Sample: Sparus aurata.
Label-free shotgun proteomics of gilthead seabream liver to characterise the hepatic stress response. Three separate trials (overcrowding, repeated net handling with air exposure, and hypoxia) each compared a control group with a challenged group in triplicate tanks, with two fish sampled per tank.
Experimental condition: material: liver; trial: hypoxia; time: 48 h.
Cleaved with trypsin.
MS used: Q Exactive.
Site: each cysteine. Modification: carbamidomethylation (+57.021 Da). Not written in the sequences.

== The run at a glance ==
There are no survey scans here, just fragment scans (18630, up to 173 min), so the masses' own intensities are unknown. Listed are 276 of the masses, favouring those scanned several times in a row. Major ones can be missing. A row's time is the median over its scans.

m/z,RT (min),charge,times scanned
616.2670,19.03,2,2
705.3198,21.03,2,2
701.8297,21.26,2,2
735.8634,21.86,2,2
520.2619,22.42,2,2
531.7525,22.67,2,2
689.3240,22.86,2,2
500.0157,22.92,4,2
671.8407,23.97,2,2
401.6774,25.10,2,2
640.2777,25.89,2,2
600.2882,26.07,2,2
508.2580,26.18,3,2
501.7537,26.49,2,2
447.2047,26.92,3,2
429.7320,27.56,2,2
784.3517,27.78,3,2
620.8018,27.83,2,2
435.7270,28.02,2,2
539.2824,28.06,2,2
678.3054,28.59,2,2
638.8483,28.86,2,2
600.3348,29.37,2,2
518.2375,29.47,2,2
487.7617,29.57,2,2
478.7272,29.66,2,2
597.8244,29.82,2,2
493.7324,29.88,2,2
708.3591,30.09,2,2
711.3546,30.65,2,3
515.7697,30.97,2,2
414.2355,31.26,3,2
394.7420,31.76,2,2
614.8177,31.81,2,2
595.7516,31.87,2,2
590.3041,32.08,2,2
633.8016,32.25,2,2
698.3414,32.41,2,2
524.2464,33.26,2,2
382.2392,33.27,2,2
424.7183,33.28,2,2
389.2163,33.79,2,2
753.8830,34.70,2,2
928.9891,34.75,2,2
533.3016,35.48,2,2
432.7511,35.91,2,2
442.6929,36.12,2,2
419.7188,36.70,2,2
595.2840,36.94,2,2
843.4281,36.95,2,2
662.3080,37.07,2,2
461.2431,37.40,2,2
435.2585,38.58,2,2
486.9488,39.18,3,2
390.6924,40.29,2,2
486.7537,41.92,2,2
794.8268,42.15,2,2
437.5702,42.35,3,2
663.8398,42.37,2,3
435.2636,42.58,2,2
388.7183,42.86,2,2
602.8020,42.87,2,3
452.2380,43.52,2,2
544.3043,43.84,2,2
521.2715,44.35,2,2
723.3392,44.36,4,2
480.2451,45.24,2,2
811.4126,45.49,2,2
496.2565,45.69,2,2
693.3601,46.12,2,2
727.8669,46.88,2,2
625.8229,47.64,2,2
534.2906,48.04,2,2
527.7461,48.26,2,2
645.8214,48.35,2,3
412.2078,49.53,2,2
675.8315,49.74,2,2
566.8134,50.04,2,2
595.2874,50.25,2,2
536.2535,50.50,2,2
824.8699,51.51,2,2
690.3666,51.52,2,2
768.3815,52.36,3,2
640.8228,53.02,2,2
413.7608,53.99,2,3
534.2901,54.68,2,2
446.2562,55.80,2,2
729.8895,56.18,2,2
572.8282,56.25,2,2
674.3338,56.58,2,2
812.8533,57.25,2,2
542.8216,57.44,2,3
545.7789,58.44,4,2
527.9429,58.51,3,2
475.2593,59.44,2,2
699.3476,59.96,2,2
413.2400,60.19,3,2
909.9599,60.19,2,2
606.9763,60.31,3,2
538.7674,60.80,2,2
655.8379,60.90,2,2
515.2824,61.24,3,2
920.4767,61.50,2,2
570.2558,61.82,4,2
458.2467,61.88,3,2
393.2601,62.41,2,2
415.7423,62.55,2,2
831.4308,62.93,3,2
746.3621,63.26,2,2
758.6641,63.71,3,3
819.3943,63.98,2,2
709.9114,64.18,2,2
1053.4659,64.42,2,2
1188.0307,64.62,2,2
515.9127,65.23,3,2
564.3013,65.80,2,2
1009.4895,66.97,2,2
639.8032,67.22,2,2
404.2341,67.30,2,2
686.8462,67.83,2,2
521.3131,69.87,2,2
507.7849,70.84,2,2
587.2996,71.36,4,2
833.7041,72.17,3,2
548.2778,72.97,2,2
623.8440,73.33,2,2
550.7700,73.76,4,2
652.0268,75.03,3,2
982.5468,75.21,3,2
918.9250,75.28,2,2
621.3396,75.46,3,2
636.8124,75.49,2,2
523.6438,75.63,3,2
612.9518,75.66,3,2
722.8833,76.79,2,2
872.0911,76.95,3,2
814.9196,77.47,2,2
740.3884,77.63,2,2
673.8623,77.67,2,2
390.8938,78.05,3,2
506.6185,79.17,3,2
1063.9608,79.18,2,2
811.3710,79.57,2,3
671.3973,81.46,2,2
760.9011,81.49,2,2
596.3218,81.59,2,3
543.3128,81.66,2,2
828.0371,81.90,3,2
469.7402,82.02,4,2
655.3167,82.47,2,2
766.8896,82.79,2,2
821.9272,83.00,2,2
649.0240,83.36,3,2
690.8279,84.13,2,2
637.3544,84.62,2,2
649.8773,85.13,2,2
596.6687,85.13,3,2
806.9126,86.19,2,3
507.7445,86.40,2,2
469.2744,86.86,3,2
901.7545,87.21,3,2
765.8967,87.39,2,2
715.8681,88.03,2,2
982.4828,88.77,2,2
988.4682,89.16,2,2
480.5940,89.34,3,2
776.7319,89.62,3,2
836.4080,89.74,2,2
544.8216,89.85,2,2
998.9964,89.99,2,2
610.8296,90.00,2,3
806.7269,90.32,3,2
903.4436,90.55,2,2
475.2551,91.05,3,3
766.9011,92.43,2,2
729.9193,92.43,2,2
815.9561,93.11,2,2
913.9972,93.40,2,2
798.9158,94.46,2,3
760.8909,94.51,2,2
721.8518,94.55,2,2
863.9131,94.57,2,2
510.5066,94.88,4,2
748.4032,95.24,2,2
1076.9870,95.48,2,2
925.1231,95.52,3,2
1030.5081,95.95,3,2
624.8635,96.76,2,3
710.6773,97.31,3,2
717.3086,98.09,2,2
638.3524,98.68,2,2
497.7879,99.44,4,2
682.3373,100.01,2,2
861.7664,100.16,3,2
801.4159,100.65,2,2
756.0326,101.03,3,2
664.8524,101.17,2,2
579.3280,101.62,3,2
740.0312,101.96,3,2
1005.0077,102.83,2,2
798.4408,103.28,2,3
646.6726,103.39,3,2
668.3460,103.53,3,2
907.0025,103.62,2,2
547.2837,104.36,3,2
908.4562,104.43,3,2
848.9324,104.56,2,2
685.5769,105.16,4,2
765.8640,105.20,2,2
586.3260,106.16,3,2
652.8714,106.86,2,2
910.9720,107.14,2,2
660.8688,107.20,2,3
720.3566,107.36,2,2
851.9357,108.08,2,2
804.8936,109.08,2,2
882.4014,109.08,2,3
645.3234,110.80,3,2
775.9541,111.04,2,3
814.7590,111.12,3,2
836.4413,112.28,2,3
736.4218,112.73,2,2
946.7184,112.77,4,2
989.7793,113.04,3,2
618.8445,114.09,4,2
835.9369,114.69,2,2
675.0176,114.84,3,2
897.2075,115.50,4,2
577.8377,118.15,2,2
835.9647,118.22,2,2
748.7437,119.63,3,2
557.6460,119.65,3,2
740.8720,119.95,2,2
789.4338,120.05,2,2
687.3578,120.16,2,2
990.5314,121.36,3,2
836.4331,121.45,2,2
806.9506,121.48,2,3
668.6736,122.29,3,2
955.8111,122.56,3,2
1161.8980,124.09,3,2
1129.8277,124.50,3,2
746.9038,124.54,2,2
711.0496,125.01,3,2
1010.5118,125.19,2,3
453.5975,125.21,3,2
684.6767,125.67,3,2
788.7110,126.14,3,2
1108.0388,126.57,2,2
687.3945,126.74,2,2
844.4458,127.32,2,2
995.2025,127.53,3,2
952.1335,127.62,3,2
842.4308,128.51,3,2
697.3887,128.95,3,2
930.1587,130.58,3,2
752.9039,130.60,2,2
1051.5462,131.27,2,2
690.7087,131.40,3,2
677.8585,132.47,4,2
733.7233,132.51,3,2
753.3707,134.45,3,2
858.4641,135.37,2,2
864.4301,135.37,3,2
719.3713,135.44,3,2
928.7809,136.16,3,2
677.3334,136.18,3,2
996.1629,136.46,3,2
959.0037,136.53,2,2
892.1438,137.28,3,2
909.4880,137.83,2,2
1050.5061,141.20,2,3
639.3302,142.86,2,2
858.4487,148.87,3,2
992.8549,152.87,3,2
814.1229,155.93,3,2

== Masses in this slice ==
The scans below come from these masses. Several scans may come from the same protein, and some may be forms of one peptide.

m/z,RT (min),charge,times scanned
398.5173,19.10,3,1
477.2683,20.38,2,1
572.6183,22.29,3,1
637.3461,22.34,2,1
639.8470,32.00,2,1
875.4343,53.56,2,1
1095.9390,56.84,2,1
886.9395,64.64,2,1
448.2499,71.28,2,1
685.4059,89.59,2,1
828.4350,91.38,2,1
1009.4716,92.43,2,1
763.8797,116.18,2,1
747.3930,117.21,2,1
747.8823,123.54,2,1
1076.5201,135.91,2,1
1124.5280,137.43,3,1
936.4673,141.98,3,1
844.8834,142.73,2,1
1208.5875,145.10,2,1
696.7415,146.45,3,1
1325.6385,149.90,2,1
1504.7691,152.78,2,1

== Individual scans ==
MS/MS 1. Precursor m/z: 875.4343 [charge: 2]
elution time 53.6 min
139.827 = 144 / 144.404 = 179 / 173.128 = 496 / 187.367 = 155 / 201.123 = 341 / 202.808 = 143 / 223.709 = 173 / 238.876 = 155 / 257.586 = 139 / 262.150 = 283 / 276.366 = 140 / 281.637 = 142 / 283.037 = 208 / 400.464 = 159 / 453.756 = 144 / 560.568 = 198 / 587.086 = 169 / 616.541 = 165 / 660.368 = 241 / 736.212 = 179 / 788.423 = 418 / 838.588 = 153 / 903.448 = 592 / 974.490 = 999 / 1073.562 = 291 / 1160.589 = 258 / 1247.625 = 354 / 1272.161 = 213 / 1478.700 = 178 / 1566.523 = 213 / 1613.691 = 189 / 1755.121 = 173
Peptide call: SLAGSSSSVADQGELVSR - 99%
Protein: Eukaryotic translation elongation factor 1 delta b (guanine nucleotide exchange protein) (EEF1D, A0A671VTI6)
Assigned peaks:
173.128 a2
201.123 b2
262.150 y2
660.368 y6
788.423 y7
903.448 y8
974.490 y9
1073.562 y10
1160.589 y11
1247.625 y12
1478.700 y15

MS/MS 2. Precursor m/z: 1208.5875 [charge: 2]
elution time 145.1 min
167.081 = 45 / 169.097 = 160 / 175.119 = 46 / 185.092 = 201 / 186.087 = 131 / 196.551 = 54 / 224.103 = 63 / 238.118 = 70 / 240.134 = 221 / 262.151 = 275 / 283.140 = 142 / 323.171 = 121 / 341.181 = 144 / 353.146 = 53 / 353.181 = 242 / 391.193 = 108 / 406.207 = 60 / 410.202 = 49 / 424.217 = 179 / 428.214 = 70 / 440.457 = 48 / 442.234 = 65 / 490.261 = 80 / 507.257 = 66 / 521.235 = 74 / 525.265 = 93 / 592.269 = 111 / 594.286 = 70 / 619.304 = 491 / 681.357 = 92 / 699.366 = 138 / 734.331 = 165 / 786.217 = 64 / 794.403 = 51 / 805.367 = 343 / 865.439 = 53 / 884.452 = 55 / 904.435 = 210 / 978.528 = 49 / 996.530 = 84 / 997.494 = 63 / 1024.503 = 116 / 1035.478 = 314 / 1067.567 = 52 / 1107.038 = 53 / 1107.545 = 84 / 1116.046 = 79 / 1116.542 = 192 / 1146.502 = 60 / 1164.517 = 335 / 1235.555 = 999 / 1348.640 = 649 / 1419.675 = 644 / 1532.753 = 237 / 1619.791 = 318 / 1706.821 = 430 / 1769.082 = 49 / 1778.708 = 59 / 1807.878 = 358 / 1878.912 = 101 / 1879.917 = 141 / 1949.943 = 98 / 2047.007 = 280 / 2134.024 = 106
Peptide call: NAPSPAATSSLAIAEMVADEVESR - 99%
Protein: L-2-hydroxyglutarate dehydrogenase, mitochondrial (L2HGDH, A0A671X3U8)
Assigned peaks:
167.081 int(PS-H2O)
169.097 int(AP)
175.119 y1
185.092 int(PS)
186.087 b2
240.134 int(PAA)
262.151 y2
283.140 b3
341.181 int(PAAT)
353.146 b4-NH3
353.181 int(APSP)
391.193 y3
424.217 int(PSPAA)
428.214 int(PAATS)
490.261 y4
521.235 b6-NH3
525.265 int(PSPAAT)
592.269 b7-NH3
619.304 y5
734.331 y6
805.367 y7
904.435 y8
997.494 b11
1035.478 y9
1107.038 y22-H2O++
1107.545 y22-H2O++ isotope
1116.046 y22++
1116.542 y22++ isotope
1146.502 y10-H2O
1164.517 y10
1235.555 y11
1348.640 y12
1419.675 y13
1532.753 y14
1619.791 y15
1706.821 y16
1807.878 y17
1878.912 y18
1879.917 y18 isotope
1949.943 y19
2047.007 y20
2134.024 y21

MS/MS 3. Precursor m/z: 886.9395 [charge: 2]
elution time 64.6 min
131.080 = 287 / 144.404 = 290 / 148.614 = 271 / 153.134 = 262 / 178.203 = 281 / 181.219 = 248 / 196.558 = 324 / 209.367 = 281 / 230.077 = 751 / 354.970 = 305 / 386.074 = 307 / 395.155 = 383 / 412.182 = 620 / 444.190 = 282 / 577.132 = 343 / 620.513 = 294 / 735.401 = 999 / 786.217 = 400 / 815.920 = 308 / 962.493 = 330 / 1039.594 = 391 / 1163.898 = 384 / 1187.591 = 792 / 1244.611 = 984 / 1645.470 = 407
Peptide call: DNLSVGPEPEPPAPEPK - 90%
Protein: Jupiter microtubule associated homolog 2 (JPT2, A0A671VQQ8)
Assigned peaks:
230.077 b2
412.182 b4-H2O
735.401 y7
1187.591 y11
1244.611 y12

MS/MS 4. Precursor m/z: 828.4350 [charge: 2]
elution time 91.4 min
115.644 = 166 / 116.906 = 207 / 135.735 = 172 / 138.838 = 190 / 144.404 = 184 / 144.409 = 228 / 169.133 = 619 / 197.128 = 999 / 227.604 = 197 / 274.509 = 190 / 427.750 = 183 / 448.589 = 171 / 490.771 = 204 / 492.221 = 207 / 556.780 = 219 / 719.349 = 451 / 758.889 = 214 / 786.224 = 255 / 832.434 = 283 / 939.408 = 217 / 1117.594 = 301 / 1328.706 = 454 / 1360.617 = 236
Peptide call: PVMPNTALIGGINCAK - 90%
Protein: UDP-glucuronosyltransferase (UGT1A1, A0A671XNX3)
Assigned peaks:
169.133 a2
197.128 b2
492.221 y4
719.349 y7
832.434 y8
1117.594 y11
1328.706 y13

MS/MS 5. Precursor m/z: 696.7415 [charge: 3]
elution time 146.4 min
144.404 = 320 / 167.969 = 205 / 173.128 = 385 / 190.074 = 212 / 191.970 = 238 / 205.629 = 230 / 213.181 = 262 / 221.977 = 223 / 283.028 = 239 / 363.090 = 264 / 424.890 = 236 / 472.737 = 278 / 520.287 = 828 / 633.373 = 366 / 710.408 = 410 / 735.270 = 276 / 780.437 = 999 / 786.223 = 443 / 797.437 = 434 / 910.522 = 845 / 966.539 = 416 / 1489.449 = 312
Peptide call: TVLKPEEIIVSVFIPFTR - 90%
Protein: Xanthine dehydrogenase/oxidase (LOC115577014, A0A671YSL1)
Assigned peaks:
173.128 a2
520.287 y4
633.373 y5
780.437 y6
797.437 b7
910.522 b8
966.539 y8

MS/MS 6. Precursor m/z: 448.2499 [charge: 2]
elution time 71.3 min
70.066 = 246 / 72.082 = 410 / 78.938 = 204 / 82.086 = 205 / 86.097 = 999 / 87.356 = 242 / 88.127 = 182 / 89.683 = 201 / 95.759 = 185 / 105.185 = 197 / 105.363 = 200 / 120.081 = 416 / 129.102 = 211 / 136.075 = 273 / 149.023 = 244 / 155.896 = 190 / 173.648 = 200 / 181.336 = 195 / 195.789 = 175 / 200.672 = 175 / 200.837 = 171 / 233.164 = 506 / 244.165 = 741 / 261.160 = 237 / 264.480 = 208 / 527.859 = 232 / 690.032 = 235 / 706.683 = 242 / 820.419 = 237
Peptide call: LFIYDPK - 75%; none of these - 25%
Protein: UDP-glucose 6-dehydrogenase (UGDH, A0A671TG73), if the peptide is right
Assigned peaks:
70.066 Imm-P
86.097 Imm-L/I
120.081 Imm-F
129.102 y1-H2O
136.075 Imm-Y
233.164 a2
244.165 y2
261.160 b2

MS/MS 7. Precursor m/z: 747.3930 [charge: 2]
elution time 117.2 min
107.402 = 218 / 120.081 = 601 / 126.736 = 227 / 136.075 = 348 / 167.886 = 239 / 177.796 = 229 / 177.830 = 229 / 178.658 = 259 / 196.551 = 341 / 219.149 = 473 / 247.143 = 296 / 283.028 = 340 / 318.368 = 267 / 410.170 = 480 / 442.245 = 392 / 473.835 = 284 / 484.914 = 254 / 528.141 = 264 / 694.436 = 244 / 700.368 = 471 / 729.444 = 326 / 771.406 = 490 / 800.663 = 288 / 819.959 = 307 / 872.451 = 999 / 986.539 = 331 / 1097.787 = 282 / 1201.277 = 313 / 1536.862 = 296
Peptide call: VFFDITANGSPLGR - 90%
Protein: Peptidyl-prolyl cis-trans isomerase (LOC115581389, A0A671TNN9)
Assigned peaks:
120.081 Imm-F
219.149 a2
247.143 b2
410.170 int(FFD)
700.368 y7
771.406 y8
872.451 y9

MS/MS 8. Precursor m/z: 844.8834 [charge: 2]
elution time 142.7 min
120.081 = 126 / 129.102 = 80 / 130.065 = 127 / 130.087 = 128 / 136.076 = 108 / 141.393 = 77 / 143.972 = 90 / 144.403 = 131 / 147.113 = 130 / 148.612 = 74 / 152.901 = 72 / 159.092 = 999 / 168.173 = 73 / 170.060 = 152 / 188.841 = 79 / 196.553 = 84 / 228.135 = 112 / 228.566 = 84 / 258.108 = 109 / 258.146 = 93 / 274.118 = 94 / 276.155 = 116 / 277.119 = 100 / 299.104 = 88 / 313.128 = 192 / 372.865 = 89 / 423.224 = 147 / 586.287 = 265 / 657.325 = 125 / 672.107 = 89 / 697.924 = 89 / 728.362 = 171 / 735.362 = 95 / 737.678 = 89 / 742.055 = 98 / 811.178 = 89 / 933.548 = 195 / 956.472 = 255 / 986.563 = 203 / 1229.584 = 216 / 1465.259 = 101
Peptide call: GSWESWIDAAYFEK - 99%
Protein: Xanthine dehydrogenase/oxidase (LOC115577014, A0A671YSL1)
Assigned peaks:
120.081 Imm-F
129.102 y1-H2O
130.087 y1-NH3
136.076 Imm-Y
147.113 y1
159.092 Imm-W
258.108 int(DAA)
258.146 y2-H2O
274.118 int(SW)
276.155 y2
277.119 int(FE)
313.128 b3-H2O
423.224 y3
586.287 y4
657.325 y5
728.362 y6
956.472 y8
1229.584 y10

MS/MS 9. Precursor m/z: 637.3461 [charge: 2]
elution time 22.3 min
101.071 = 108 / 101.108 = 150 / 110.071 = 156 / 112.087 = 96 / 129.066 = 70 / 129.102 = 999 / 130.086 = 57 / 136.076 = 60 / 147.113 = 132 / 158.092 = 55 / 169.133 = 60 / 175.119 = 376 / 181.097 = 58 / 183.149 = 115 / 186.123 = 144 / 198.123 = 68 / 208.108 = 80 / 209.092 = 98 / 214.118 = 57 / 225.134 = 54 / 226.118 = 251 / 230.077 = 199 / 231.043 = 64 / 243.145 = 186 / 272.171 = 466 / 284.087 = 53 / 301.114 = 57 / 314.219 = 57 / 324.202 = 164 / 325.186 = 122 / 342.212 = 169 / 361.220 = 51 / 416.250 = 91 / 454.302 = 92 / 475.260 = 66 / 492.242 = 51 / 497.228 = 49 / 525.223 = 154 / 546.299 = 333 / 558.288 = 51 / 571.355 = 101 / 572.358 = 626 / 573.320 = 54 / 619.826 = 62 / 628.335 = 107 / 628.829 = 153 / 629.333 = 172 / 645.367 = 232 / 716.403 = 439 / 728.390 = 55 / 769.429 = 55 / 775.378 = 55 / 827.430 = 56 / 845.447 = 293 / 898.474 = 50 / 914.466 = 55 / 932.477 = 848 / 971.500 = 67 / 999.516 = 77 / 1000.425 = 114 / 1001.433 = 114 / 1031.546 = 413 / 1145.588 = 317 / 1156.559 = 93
Peptide call: KNVSEAVANSVR - 99%
Protein: Triosephosphate isomerase (TPI1, A0A671Y7U2)
Assigned peaks:
101.108 a1
112.087 Imm-R-NH3
158.092 y1-NH3
175.119 y1
186.123 int(NV-CO)
214.118 int(NV)
225.134 b2-H2O
226.118 b2-NH3
243.145 b2
314.219 a3
324.202 b3-H2O
325.186 b3-NH3
342.212 b3
361.220 y3
475.260 y4
492.242 b10-NH3++
546.299 y5
558.288 b5
628.335 prec-H2O++
628.829 prec-NH3++
629.333 prec-NH3++ isotope
645.367 y6
716.403 y7
728.390 b7
827.430 y8-H2O
845.447 y8
914.466 y9-H2O
932.477 y9
1031.546 y10
1145.588 y11

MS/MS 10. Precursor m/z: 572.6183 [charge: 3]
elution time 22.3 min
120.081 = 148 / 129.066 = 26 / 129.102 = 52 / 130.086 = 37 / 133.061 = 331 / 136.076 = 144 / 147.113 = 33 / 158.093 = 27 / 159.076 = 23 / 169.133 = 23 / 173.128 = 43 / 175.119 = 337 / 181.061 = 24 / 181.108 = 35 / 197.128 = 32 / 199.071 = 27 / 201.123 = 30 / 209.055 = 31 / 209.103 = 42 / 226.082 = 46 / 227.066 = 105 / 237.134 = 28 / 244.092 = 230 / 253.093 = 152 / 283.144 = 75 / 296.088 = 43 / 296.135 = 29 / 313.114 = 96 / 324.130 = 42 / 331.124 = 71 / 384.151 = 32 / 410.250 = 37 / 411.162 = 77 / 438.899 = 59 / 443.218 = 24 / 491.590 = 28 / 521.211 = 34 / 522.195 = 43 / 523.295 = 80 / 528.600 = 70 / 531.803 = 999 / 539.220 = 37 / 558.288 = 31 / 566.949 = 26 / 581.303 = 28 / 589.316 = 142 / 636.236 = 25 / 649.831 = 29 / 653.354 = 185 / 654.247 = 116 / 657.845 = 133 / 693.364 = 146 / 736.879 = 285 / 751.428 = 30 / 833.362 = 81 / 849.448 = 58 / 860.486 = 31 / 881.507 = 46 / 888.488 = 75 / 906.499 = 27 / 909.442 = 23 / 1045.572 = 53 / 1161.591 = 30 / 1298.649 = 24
Peptide call: DQSAHDPVGRPIMHR - 99%
Protein: Xanthine dehydrogenase/oxidase (LOC115577014, A0A671YSL1)
Assigned peaks:
158.093 y1-NH3
159.076 int(SA)
169.133 int(PV-CO)
175.119 y1
181.108 int(AH-CO)
197.128 int(PV)
209.103 int(AH)
226.082 b2-H2O
227.066 b2-NH3
244.092 b2
253.093 int(HD)
296.135 int(SAH)
313.114 b3-H2O
324.130 int(AHD)
331.124 b3
384.151 b4-H2O
410.250 int(PVGR)
411.162 int(SAHD)
443.218 y3
491.590 y13+++
521.211 b5-H2O
522.195 b5-NH3
531.803 y9++
539.220 b5
589.316 y10++
636.236 b6-H2O
653.354 y5
654.247 b6
657.845 y11++
693.364 y12++
736.879 y13++
849.448 y7-NH3
1045.572 y9-NH3

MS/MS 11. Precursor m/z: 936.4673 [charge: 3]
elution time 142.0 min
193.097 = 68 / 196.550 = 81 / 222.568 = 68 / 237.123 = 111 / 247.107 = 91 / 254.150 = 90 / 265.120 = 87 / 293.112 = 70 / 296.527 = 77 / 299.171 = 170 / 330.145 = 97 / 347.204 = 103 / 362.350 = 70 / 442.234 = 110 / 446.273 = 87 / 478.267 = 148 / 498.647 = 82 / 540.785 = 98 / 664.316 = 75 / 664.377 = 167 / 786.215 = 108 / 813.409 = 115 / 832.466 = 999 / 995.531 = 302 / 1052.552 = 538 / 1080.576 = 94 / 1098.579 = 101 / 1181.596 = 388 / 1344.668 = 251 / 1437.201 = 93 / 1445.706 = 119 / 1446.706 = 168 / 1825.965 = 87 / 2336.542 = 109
Peptide call: QAVTLGQDLTAYTTYEGYPAFAVATR - 90%
Protein: APOBEC1 complementation factor (A1CF, A0A671WUU6)
Assigned peaks:
237.123 int(YT-CO)
247.107 int(YT-H2O)
265.120 int(YT)
293.112 int(YE)
299.171 b3
347.204 y3
446.273 y4
664.316 y12-NH3++
664.377 y6
813.409 b8
832.466 y8
995.531 y9
1052.552 y10
1080.576 b11-H2O
1098.579 b11
1181.596 y11
1344.668 y12
1445.706 y13
1446.706 b14-NH3

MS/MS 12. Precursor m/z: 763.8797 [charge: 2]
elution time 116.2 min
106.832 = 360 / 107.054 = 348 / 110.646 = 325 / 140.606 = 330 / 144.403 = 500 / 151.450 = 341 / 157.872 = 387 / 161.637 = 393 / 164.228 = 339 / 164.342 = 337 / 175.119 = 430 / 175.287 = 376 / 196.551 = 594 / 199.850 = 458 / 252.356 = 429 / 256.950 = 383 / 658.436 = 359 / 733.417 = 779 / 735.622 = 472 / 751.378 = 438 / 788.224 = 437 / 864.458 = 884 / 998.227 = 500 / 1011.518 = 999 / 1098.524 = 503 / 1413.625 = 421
Peptide call: TDGELFMTVVTSAR - 90%
Protein: Xanthine dehydrogenase/oxidase (LOC115577014, A0A671YSL1)
Assigned peaks:
175.119 y1
733.417 y7
864.458 y8
1011.518 y9

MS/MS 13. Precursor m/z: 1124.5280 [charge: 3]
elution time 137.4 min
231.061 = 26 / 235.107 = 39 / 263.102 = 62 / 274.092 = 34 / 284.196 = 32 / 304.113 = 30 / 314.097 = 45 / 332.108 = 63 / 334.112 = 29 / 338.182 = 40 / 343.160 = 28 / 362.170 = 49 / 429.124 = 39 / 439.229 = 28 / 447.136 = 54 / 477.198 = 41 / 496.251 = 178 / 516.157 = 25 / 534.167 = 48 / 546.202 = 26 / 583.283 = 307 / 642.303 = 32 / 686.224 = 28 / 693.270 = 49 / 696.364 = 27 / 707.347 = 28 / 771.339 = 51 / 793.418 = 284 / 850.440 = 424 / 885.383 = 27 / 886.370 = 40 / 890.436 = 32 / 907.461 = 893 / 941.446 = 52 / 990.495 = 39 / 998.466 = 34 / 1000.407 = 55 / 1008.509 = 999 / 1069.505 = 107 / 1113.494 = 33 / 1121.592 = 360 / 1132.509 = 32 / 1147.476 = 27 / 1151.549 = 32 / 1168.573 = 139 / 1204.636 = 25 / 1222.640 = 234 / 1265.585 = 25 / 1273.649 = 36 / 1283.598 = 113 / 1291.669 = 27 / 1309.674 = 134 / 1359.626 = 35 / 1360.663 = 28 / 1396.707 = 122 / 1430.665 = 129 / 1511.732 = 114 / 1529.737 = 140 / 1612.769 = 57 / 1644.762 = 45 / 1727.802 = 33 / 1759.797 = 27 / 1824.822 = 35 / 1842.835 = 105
Peptide call: GILNN[Deamidated]GHSFQVDFVDDTDSSTLTGGPISGTYR - 80%; GILN[Deamidated]NGHSFQVDFVDDTDSSTLTGGPISGTYR - 15%
Same sequence; the site is what is uncertain.
Protein: Carbonic anhydrase (cahz, A0A671VMP8)
Assigned peaks (top candidate):
231.061 int(DD)
235.107 int(SF)
263.102 int(DF)
284.196 b3
304.113 int(TDS)
314.097 int(DDT-H2O)
332.108 int(DDT)
338.182 y2
343.160 int(LNN[Deamidated])
362.170 int(VDF)
439.229 y3
447.136 int(DDTD)
477.198 int(DFVD)
496.251 y4
583.283 y5
642.303 b12++
696.364 y6
707.347 b7
793.418 y7
850.440 y8
890.436 y9-NH3
907.461 y9
941.446 b9
990.495 y10-H2O
1008.509 y10
1069.505 b10
1121.592 y11
1151.549 b11-NH3
1168.573 b11
1204.636 y12-H2O
1222.640 y12
1265.585 b12-H2O
1283.598 b12
1291.669 y13-H2O
1309.674 y13
1396.707 y14
1430.665 b13
1511.732 y15
1529.737 b14
1612.769 y16
1644.762 b15
1727.802 y17
1759.797 b16
1824.822 y18-H2O
1842.835 y18

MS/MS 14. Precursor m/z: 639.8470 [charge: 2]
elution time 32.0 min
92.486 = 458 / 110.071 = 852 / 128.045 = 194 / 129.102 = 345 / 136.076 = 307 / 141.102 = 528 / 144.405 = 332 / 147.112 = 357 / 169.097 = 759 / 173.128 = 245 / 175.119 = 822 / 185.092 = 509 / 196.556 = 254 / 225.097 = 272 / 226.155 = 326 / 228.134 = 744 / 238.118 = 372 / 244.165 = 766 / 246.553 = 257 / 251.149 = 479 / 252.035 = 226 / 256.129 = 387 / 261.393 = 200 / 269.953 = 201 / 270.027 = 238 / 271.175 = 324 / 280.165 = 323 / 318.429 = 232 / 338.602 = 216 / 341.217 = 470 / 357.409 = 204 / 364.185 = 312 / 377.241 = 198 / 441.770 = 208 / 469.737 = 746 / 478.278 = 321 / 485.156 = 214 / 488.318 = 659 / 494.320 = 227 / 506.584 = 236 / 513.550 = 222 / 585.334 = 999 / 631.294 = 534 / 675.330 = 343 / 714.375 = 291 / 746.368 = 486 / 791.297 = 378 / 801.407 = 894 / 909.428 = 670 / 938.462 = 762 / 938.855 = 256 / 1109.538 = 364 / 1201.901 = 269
Peptide call: AGVLHSEPEALR - 90%
Protein: D-serine dehydratase (zgc:162816, A0A671YLA9)
Assigned peaks:
110.071 Imm-H
175.119 y1
228.134 b3
271.175 y2-NH3
341.217 b4
469.737 y8++
478.278 b5
585.334 y5
714.375 y6
801.407 y7
938.462 y8

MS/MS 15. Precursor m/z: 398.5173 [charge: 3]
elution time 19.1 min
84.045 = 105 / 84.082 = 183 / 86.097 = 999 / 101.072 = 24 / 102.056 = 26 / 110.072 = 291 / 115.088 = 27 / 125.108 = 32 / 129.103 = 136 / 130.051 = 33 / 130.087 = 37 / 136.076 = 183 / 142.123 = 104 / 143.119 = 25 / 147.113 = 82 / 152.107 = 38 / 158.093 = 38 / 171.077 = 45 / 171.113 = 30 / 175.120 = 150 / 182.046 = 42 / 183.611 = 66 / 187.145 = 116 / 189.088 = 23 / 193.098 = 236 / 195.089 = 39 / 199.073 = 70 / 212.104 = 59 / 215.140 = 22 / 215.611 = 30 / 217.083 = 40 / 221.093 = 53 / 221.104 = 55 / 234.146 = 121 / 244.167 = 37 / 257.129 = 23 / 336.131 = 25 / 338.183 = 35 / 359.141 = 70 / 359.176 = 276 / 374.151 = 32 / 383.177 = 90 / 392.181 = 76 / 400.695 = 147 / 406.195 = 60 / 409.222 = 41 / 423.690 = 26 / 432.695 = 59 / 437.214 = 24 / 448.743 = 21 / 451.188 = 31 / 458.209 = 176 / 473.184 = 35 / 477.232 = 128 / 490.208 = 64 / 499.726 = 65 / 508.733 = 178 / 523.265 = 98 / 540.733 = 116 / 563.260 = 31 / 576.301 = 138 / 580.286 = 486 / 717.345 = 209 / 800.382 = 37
Peptide call: LTDM[Oxidation]HGNAYR - 99%
Protein: 3'(2'),5'-bisphosphate nucleotidase 1 (BPNT1, A0A671XM87)
Assigned peaks:
86.097 Imm-L/I
110.072 Imm-H
136.076 Imm-Y
158.093 y1-NH3
175.120 y1
187.145 a2
189.088 int(TD-CO)
195.089 int(HG)
199.073 int(TD-H2O)
215.140 b2
217.083 int(TD)
338.183 y2
359.176 y6++
400.695 y7-CH4SO++
409.222 y3
432.695 y7++
458.209 y8-CH4SO++
490.208 y8++
508.733 y9-CH4SO++
523.265 y4
540.733 y9++
563.260 y5-NH3
580.286 y5
717.345 y6
800.382 y7-CH4SO

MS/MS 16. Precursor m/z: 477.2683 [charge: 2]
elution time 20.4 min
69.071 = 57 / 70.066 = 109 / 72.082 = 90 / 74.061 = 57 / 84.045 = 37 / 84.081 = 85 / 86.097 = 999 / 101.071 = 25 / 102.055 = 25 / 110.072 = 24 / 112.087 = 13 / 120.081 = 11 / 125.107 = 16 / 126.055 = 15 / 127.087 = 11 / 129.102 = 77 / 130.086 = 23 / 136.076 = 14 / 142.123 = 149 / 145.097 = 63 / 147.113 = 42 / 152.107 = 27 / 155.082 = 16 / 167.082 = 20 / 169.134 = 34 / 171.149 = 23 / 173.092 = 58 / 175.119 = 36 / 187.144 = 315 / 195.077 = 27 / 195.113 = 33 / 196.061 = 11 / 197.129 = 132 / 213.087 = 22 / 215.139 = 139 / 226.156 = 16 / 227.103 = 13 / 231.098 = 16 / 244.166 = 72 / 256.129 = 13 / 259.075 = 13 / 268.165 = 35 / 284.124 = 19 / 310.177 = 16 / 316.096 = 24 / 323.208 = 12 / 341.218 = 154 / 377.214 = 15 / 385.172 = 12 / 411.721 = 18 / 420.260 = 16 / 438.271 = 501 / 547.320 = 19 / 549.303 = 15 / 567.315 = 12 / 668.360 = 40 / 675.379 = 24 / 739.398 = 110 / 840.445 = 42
Peptide call: ITATEPPPK - 99%
Protein: UDP-glucose 6-dehydrogenase (UGDH, A0A671TG73)
Assigned peaks:
70.066 Imm-P
74.061 Imm-T
84.045 Imm-E-H2O
84.081 Imm-K-NH3
86.097 Imm-L/I
102.055 Imm-E
129.102 y1-H2O
130.086 y1-NH3
145.097 int(TA-CO)
147.113 y1
155.082 int(TA-H2O)
173.092 int(TA)
187.144 a2
195.113 int(PP)
197.129 b2-H2O
213.087 int(TE-H2O)
215.139 b2
226.156 y2-H2O
227.103 int(EP)
231.098 int(TE)
244.166 y2
268.165 b3-H2O
323.208 y3-H2O
341.218 y3
411.721 y8-H2O++
420.260 y4-H2O
438.271 y4
549.303 y5-H2O
567.315 y5
668.360 y6
739.398 y7
840.445 y8

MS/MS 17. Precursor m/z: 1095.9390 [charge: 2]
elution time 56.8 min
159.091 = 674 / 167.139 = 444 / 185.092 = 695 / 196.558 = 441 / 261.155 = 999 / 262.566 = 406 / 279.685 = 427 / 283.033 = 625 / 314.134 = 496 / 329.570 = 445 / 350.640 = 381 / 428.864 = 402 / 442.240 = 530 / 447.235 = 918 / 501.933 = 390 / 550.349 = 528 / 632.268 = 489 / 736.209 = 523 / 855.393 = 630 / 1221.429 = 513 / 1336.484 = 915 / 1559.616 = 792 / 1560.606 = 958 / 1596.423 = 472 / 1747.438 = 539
Peptide call: TTEYHDETEDDSSSFWNK - 60%; none of these - 40%
Protein: C-type lectin domain family 10 member A (CLEC10A, A0A0E3EKP6), if the peptide is right
Assigned peaks:
159.091 Imm-W
185.092 b2-H2O
261.155 y2
314.134 b3-H2O
447.235 y3
632.268 b5
855.393 y7
1336.484 b11
1559.616 y13
1560.606 y13 isotope

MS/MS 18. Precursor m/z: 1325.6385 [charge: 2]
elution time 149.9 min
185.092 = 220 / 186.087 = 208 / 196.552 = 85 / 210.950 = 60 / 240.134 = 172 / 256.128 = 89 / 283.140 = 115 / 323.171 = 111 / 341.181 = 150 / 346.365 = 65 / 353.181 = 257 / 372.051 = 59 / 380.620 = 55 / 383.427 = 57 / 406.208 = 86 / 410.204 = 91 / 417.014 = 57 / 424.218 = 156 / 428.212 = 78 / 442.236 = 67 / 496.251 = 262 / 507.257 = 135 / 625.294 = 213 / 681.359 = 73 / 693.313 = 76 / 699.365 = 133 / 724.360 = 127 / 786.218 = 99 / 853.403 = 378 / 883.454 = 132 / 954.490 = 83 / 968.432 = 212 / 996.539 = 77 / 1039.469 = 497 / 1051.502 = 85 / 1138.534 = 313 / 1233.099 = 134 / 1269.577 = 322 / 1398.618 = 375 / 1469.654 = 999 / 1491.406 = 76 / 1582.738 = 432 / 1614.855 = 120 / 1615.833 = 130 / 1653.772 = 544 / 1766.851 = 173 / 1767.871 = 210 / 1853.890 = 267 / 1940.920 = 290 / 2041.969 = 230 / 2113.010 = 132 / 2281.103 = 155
Compared with scan 2, the neutral mass is about 234.10 Da heavier. The peaks in common include that scan's b2 and b3. Shifted by that mass: that scan's y2 to 496.251 (y4 here), y3 to 625.294 (y5 here), y4 to 724.360 (y6 here), y5 to 853.403 (y7 here), y6 to 968.432 (y8 here).
Peptide call: NAPSPAATSSLAIAEMVADEVESRFS - 99%
Protein: L-2-hydroxyglutarate dehydrogenase, mitochondrial (L2HGDH, A0A671X3U8)
Assigned peaks:
185.092 int(PS)
186.087 b2
240.134 int(PAA)
256.128 int(APS)
283.140 b3
341.181 int(PAAT)
353.181 int(APSP)
424.218 int(PSPAA)
428.212 int(PAATS)
496.251 y4
625.294 y5
693.313 b8-NH3
724.360 y6
853.403 y7
968.432 y8
1039.469 y9
1051.502 b12-NH3
1138.534 y10
1233.099 y24++
1269.577 y11
1398.618 y12
1469.654 y13
1582.738 y14
1653.772 y15
1766.851 y16
1853.890 y17
1940.920 y18
2041.969 y19
2113.010 y20
2281.103 y22

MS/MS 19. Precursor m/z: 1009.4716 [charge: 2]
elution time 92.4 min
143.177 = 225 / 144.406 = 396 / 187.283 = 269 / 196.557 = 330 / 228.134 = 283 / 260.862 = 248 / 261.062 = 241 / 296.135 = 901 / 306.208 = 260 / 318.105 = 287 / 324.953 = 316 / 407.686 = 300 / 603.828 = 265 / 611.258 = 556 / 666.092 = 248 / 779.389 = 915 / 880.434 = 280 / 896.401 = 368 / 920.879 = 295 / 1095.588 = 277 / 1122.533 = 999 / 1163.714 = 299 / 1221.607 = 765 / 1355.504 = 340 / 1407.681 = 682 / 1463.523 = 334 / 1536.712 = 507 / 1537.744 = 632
Peptide call: TGHWEWVNQTPYVMNR - 90%
Protein: C-type lectin domain family 10 member A (CLEC10A, A0A0E3EKP6)
Assigned peaks:
296.135 b3
611.258 b5
779.389 y6
880.434 y7
896.401 b7
1122.533 y9
1221.607 y10
1407.681 y11
1536.712 y12

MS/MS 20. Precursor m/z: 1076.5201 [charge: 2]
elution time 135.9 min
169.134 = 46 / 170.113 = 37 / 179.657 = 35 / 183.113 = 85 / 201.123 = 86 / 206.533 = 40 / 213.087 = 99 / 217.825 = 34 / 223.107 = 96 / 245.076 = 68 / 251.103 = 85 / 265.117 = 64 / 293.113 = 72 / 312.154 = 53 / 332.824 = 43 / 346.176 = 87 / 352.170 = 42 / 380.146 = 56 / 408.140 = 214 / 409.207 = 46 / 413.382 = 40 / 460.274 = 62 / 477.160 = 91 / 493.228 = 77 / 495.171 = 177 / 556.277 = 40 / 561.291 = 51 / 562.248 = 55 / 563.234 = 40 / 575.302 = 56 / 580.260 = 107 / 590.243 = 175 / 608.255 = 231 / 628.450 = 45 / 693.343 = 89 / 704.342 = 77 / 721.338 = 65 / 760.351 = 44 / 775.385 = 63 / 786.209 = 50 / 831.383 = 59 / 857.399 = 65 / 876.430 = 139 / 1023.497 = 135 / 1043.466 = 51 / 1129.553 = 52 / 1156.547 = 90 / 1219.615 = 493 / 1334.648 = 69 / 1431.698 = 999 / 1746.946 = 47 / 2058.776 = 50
Peptide call: ISYEDLPDPVFTAEDAIEK - 99%
Protein: Xanthine dehydrogenase/oxidase (LOC115577014, A0A671YSL1)
Assigned peaks:
183.113 b2-H2O
201.123 b2
213.087 int(PD)
223.107 int(SY-CO)
245.076 int(ED)
251.103 int(SY)
265.117 int(YE-CO)
293.113 int(YE)
312.154 int(DPV)
346.176 b3-H2O
380.146 int(SYE)
408.140 int(YED)
409.207 int(PDPV)
460.274 y4
493.228 b4
495.171 int(SYED)
556.277 int(PDPVF)
575.302 y5
580.260 a5
590.243 b5-H2O
608.255 b5
693.343 a6
704.342 y6
721.338 b6
775.385 y7
876.430 y8
1023.497 y9
1219.615 y11
1334.648 y12
1431.698 y13

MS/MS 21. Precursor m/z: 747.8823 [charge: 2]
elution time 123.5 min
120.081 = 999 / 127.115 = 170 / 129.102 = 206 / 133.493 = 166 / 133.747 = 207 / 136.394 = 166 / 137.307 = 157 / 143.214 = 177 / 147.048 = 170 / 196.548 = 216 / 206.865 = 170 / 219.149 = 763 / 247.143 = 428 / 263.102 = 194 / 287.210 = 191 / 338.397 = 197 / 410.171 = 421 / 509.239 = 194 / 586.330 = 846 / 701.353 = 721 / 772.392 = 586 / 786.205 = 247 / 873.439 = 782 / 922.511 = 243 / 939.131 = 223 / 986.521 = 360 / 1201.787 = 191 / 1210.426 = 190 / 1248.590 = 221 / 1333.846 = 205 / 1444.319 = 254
Compared with scan 7, the neutral mass is about 0.98 Da heavier. The peaks in common include that scan's b2. Moved by the same mass: scan 7's y7 to 701.353, y8 to 772.392, y9 to 873.439.
Peptide call: VFFDITAN[Deamidated]GSPLGR - 90%
Protein: Peptidyl-prolyl cis-trans isomerase (LOC115581389, A0A671TNN9)
Assigned peaks:
120.081 Imm-F
219.149 a2
247.143 b2
263.102 int(FD)
410.171 int(FFD)
509.239 b4
586.330 y6
701.353 y7
772.392 y8
873.439 y9
986.521 y10

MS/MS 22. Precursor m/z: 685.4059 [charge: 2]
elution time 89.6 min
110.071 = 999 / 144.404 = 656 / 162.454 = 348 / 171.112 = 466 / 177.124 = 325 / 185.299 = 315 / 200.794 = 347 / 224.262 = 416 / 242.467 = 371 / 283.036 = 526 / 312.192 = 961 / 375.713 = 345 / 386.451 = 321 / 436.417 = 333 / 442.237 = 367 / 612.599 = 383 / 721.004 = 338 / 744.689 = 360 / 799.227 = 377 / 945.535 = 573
Peptide call: TPLLASVTAVAAQK - 40%; none of these - 60%
Protein: Xanthine dehydrogenase/oxidase (LOC115577014, A0A671YSL1), if the peptide is right
Assigned peaks:
171.112 a2
312.192 b3
945.535 y10

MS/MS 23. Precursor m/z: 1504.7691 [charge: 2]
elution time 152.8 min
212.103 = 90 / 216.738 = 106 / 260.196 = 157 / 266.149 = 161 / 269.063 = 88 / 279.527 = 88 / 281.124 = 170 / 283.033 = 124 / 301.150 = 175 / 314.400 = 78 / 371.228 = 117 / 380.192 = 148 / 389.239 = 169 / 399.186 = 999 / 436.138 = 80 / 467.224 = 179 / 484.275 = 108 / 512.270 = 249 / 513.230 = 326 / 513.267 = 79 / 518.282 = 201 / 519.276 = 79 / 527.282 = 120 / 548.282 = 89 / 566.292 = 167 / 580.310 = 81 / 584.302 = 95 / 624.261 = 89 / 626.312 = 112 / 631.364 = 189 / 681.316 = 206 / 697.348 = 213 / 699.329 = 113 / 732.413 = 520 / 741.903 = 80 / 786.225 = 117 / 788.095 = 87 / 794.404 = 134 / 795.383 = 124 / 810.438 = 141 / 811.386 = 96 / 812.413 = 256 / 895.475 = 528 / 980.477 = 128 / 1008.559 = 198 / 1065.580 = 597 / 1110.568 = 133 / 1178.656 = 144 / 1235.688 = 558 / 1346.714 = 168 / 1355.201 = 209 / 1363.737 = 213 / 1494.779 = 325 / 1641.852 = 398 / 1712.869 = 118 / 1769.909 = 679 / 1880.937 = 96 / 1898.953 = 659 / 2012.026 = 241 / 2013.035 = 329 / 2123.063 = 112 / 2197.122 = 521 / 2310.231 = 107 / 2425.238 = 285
Peptide call: SVNPSVDIGQIEGAFMQGLGLYTLEELK - 99%
Protein: Xanthine dehydrogenase/oxidase (LOC115577014, A0A671YSL1)
Assigned peaks:
212.103 int(NP)
260.196 y2
301.150 b3
371.228 y3-H2O
380.192 b4-H2O
389.239 y3
399.186 int(PSVD)
467.224 b5-H2O
512.270 int(PSVDI)
518.282 y4
566.292 b6-H2O
584.302 b6
631.364 y5
681.316 b7-H2O
699.329 b7
732.413 y6
794.404 b8-H2O
795.383 b8-NH3
812.413 b8
895.475 y7
1008.559 y8
1065.580 y9
1110.568 b11
1178.656 y10
1235.688 y11
1346.714 y12-NH3
1363.737 y12
1494.779 y13
1641.852 y14
1769.909 y16
1880.937 y17-H2O
1898.953 y17
2012.026 y18
2013.035 y18 isotope
2123.063 y19-NH3
2197.122 y20
2425.238 y22

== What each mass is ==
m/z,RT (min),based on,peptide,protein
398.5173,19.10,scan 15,LTDM[Oxidation]HGNAYR,BPNT1
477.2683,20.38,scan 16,ITATEPPPK,UGDH
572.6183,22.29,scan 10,DQSAHDPVGRPIMHR,Xanthine dehydrogenase/oxidase (A0A671YSL1)
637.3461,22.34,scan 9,KNVSEAVANSVR,TPI1
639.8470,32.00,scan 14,AGVLHSEPEALR,D-serine dehydratase (A0A671YLA9)
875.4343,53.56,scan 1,SLAGSSSSVADQGELVSR,EEF1D
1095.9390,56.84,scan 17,TTEYHDETEDDSSSFWNK (uncertain),"CLEC10A, if the peptide is right"
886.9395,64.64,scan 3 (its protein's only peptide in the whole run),DNLSVGPEPEPPAPEPK,JPT2 (rests on one peptide)
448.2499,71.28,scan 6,LFIYDPK (uncertain),"UGDH, if the peptide is right"
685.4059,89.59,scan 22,TPLLASVTAVAAQK (only a guess),"Xanthine dehydrogenase/oxidase (A0A671YSL1), if the peptide is right"
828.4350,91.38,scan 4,PVMPNTALIGGINCAK,UGT1A1
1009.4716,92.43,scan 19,TGHWEWVNQTPYVMNR,CLEC10A
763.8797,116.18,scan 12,TDGELFMTVVTSAR,Xanthine dehydrogenase/oxidase (A0A671YSL1)
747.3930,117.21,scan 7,VFFDITANGSPLGR,Peptidyl-prolyl cis-trans isomerase (A0A671TNN9)
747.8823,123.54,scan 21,VFFDITAN[Deamidated]GSPLGR,Peptidyl-prolyl cis-trans isomerase (A0A671TNN9)
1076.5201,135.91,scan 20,ISYEDLPDPVFTAEDAIEK,Xanthine dehydrogenase/oxidase (A0A671YSL1)
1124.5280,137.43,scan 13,GILNN[Deamidated]GHSFQVDFVDDTDSSTLTGGPISGTYR (site uncertain),cahz
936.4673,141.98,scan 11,QAVTLGQDLTAYTTYEGYPAFAVATR,A1CF
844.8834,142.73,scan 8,GSWESWIDAAYFEK,Xanthine dehydrogenase/oxidase (A0A671YSL1)
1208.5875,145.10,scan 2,NAPSPAATSSLAIAEMVADEVESR,L2HGDH
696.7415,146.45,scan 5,TVLKPEEIIVSVFIPFTR,Xanthine dehydrogenase/oxidase (A0A671YSL1)
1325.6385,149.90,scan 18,NAPSPAATSSLAIAEMVADEVESRFS,L2HGDH
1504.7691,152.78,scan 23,SVNPSVDIGQIEGAFMQGLGLYTLEELK,Xanthine dehydrogenase/oxidase (A0A671YSL1)

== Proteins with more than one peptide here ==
- Scans 2 and 18: 2 peptides of L-2-hydroxyglutarate dehydrogenase, mitochondrial (L2HGDH, A0A671X3U8). These scans cover residues 446-471 of its 472 residues.
- Scans 5, 8, 10, 12, 20 and 23: 6 peptides of Xanthine dehydrogenase/oxidase (LOC115577014, A0A671YSL1). These scans cover residues 392-409, 557-571, 590-603, 679-697, 1112-1125 and 1186-1213 of its 1330 residues. Scan 22 may belong here too.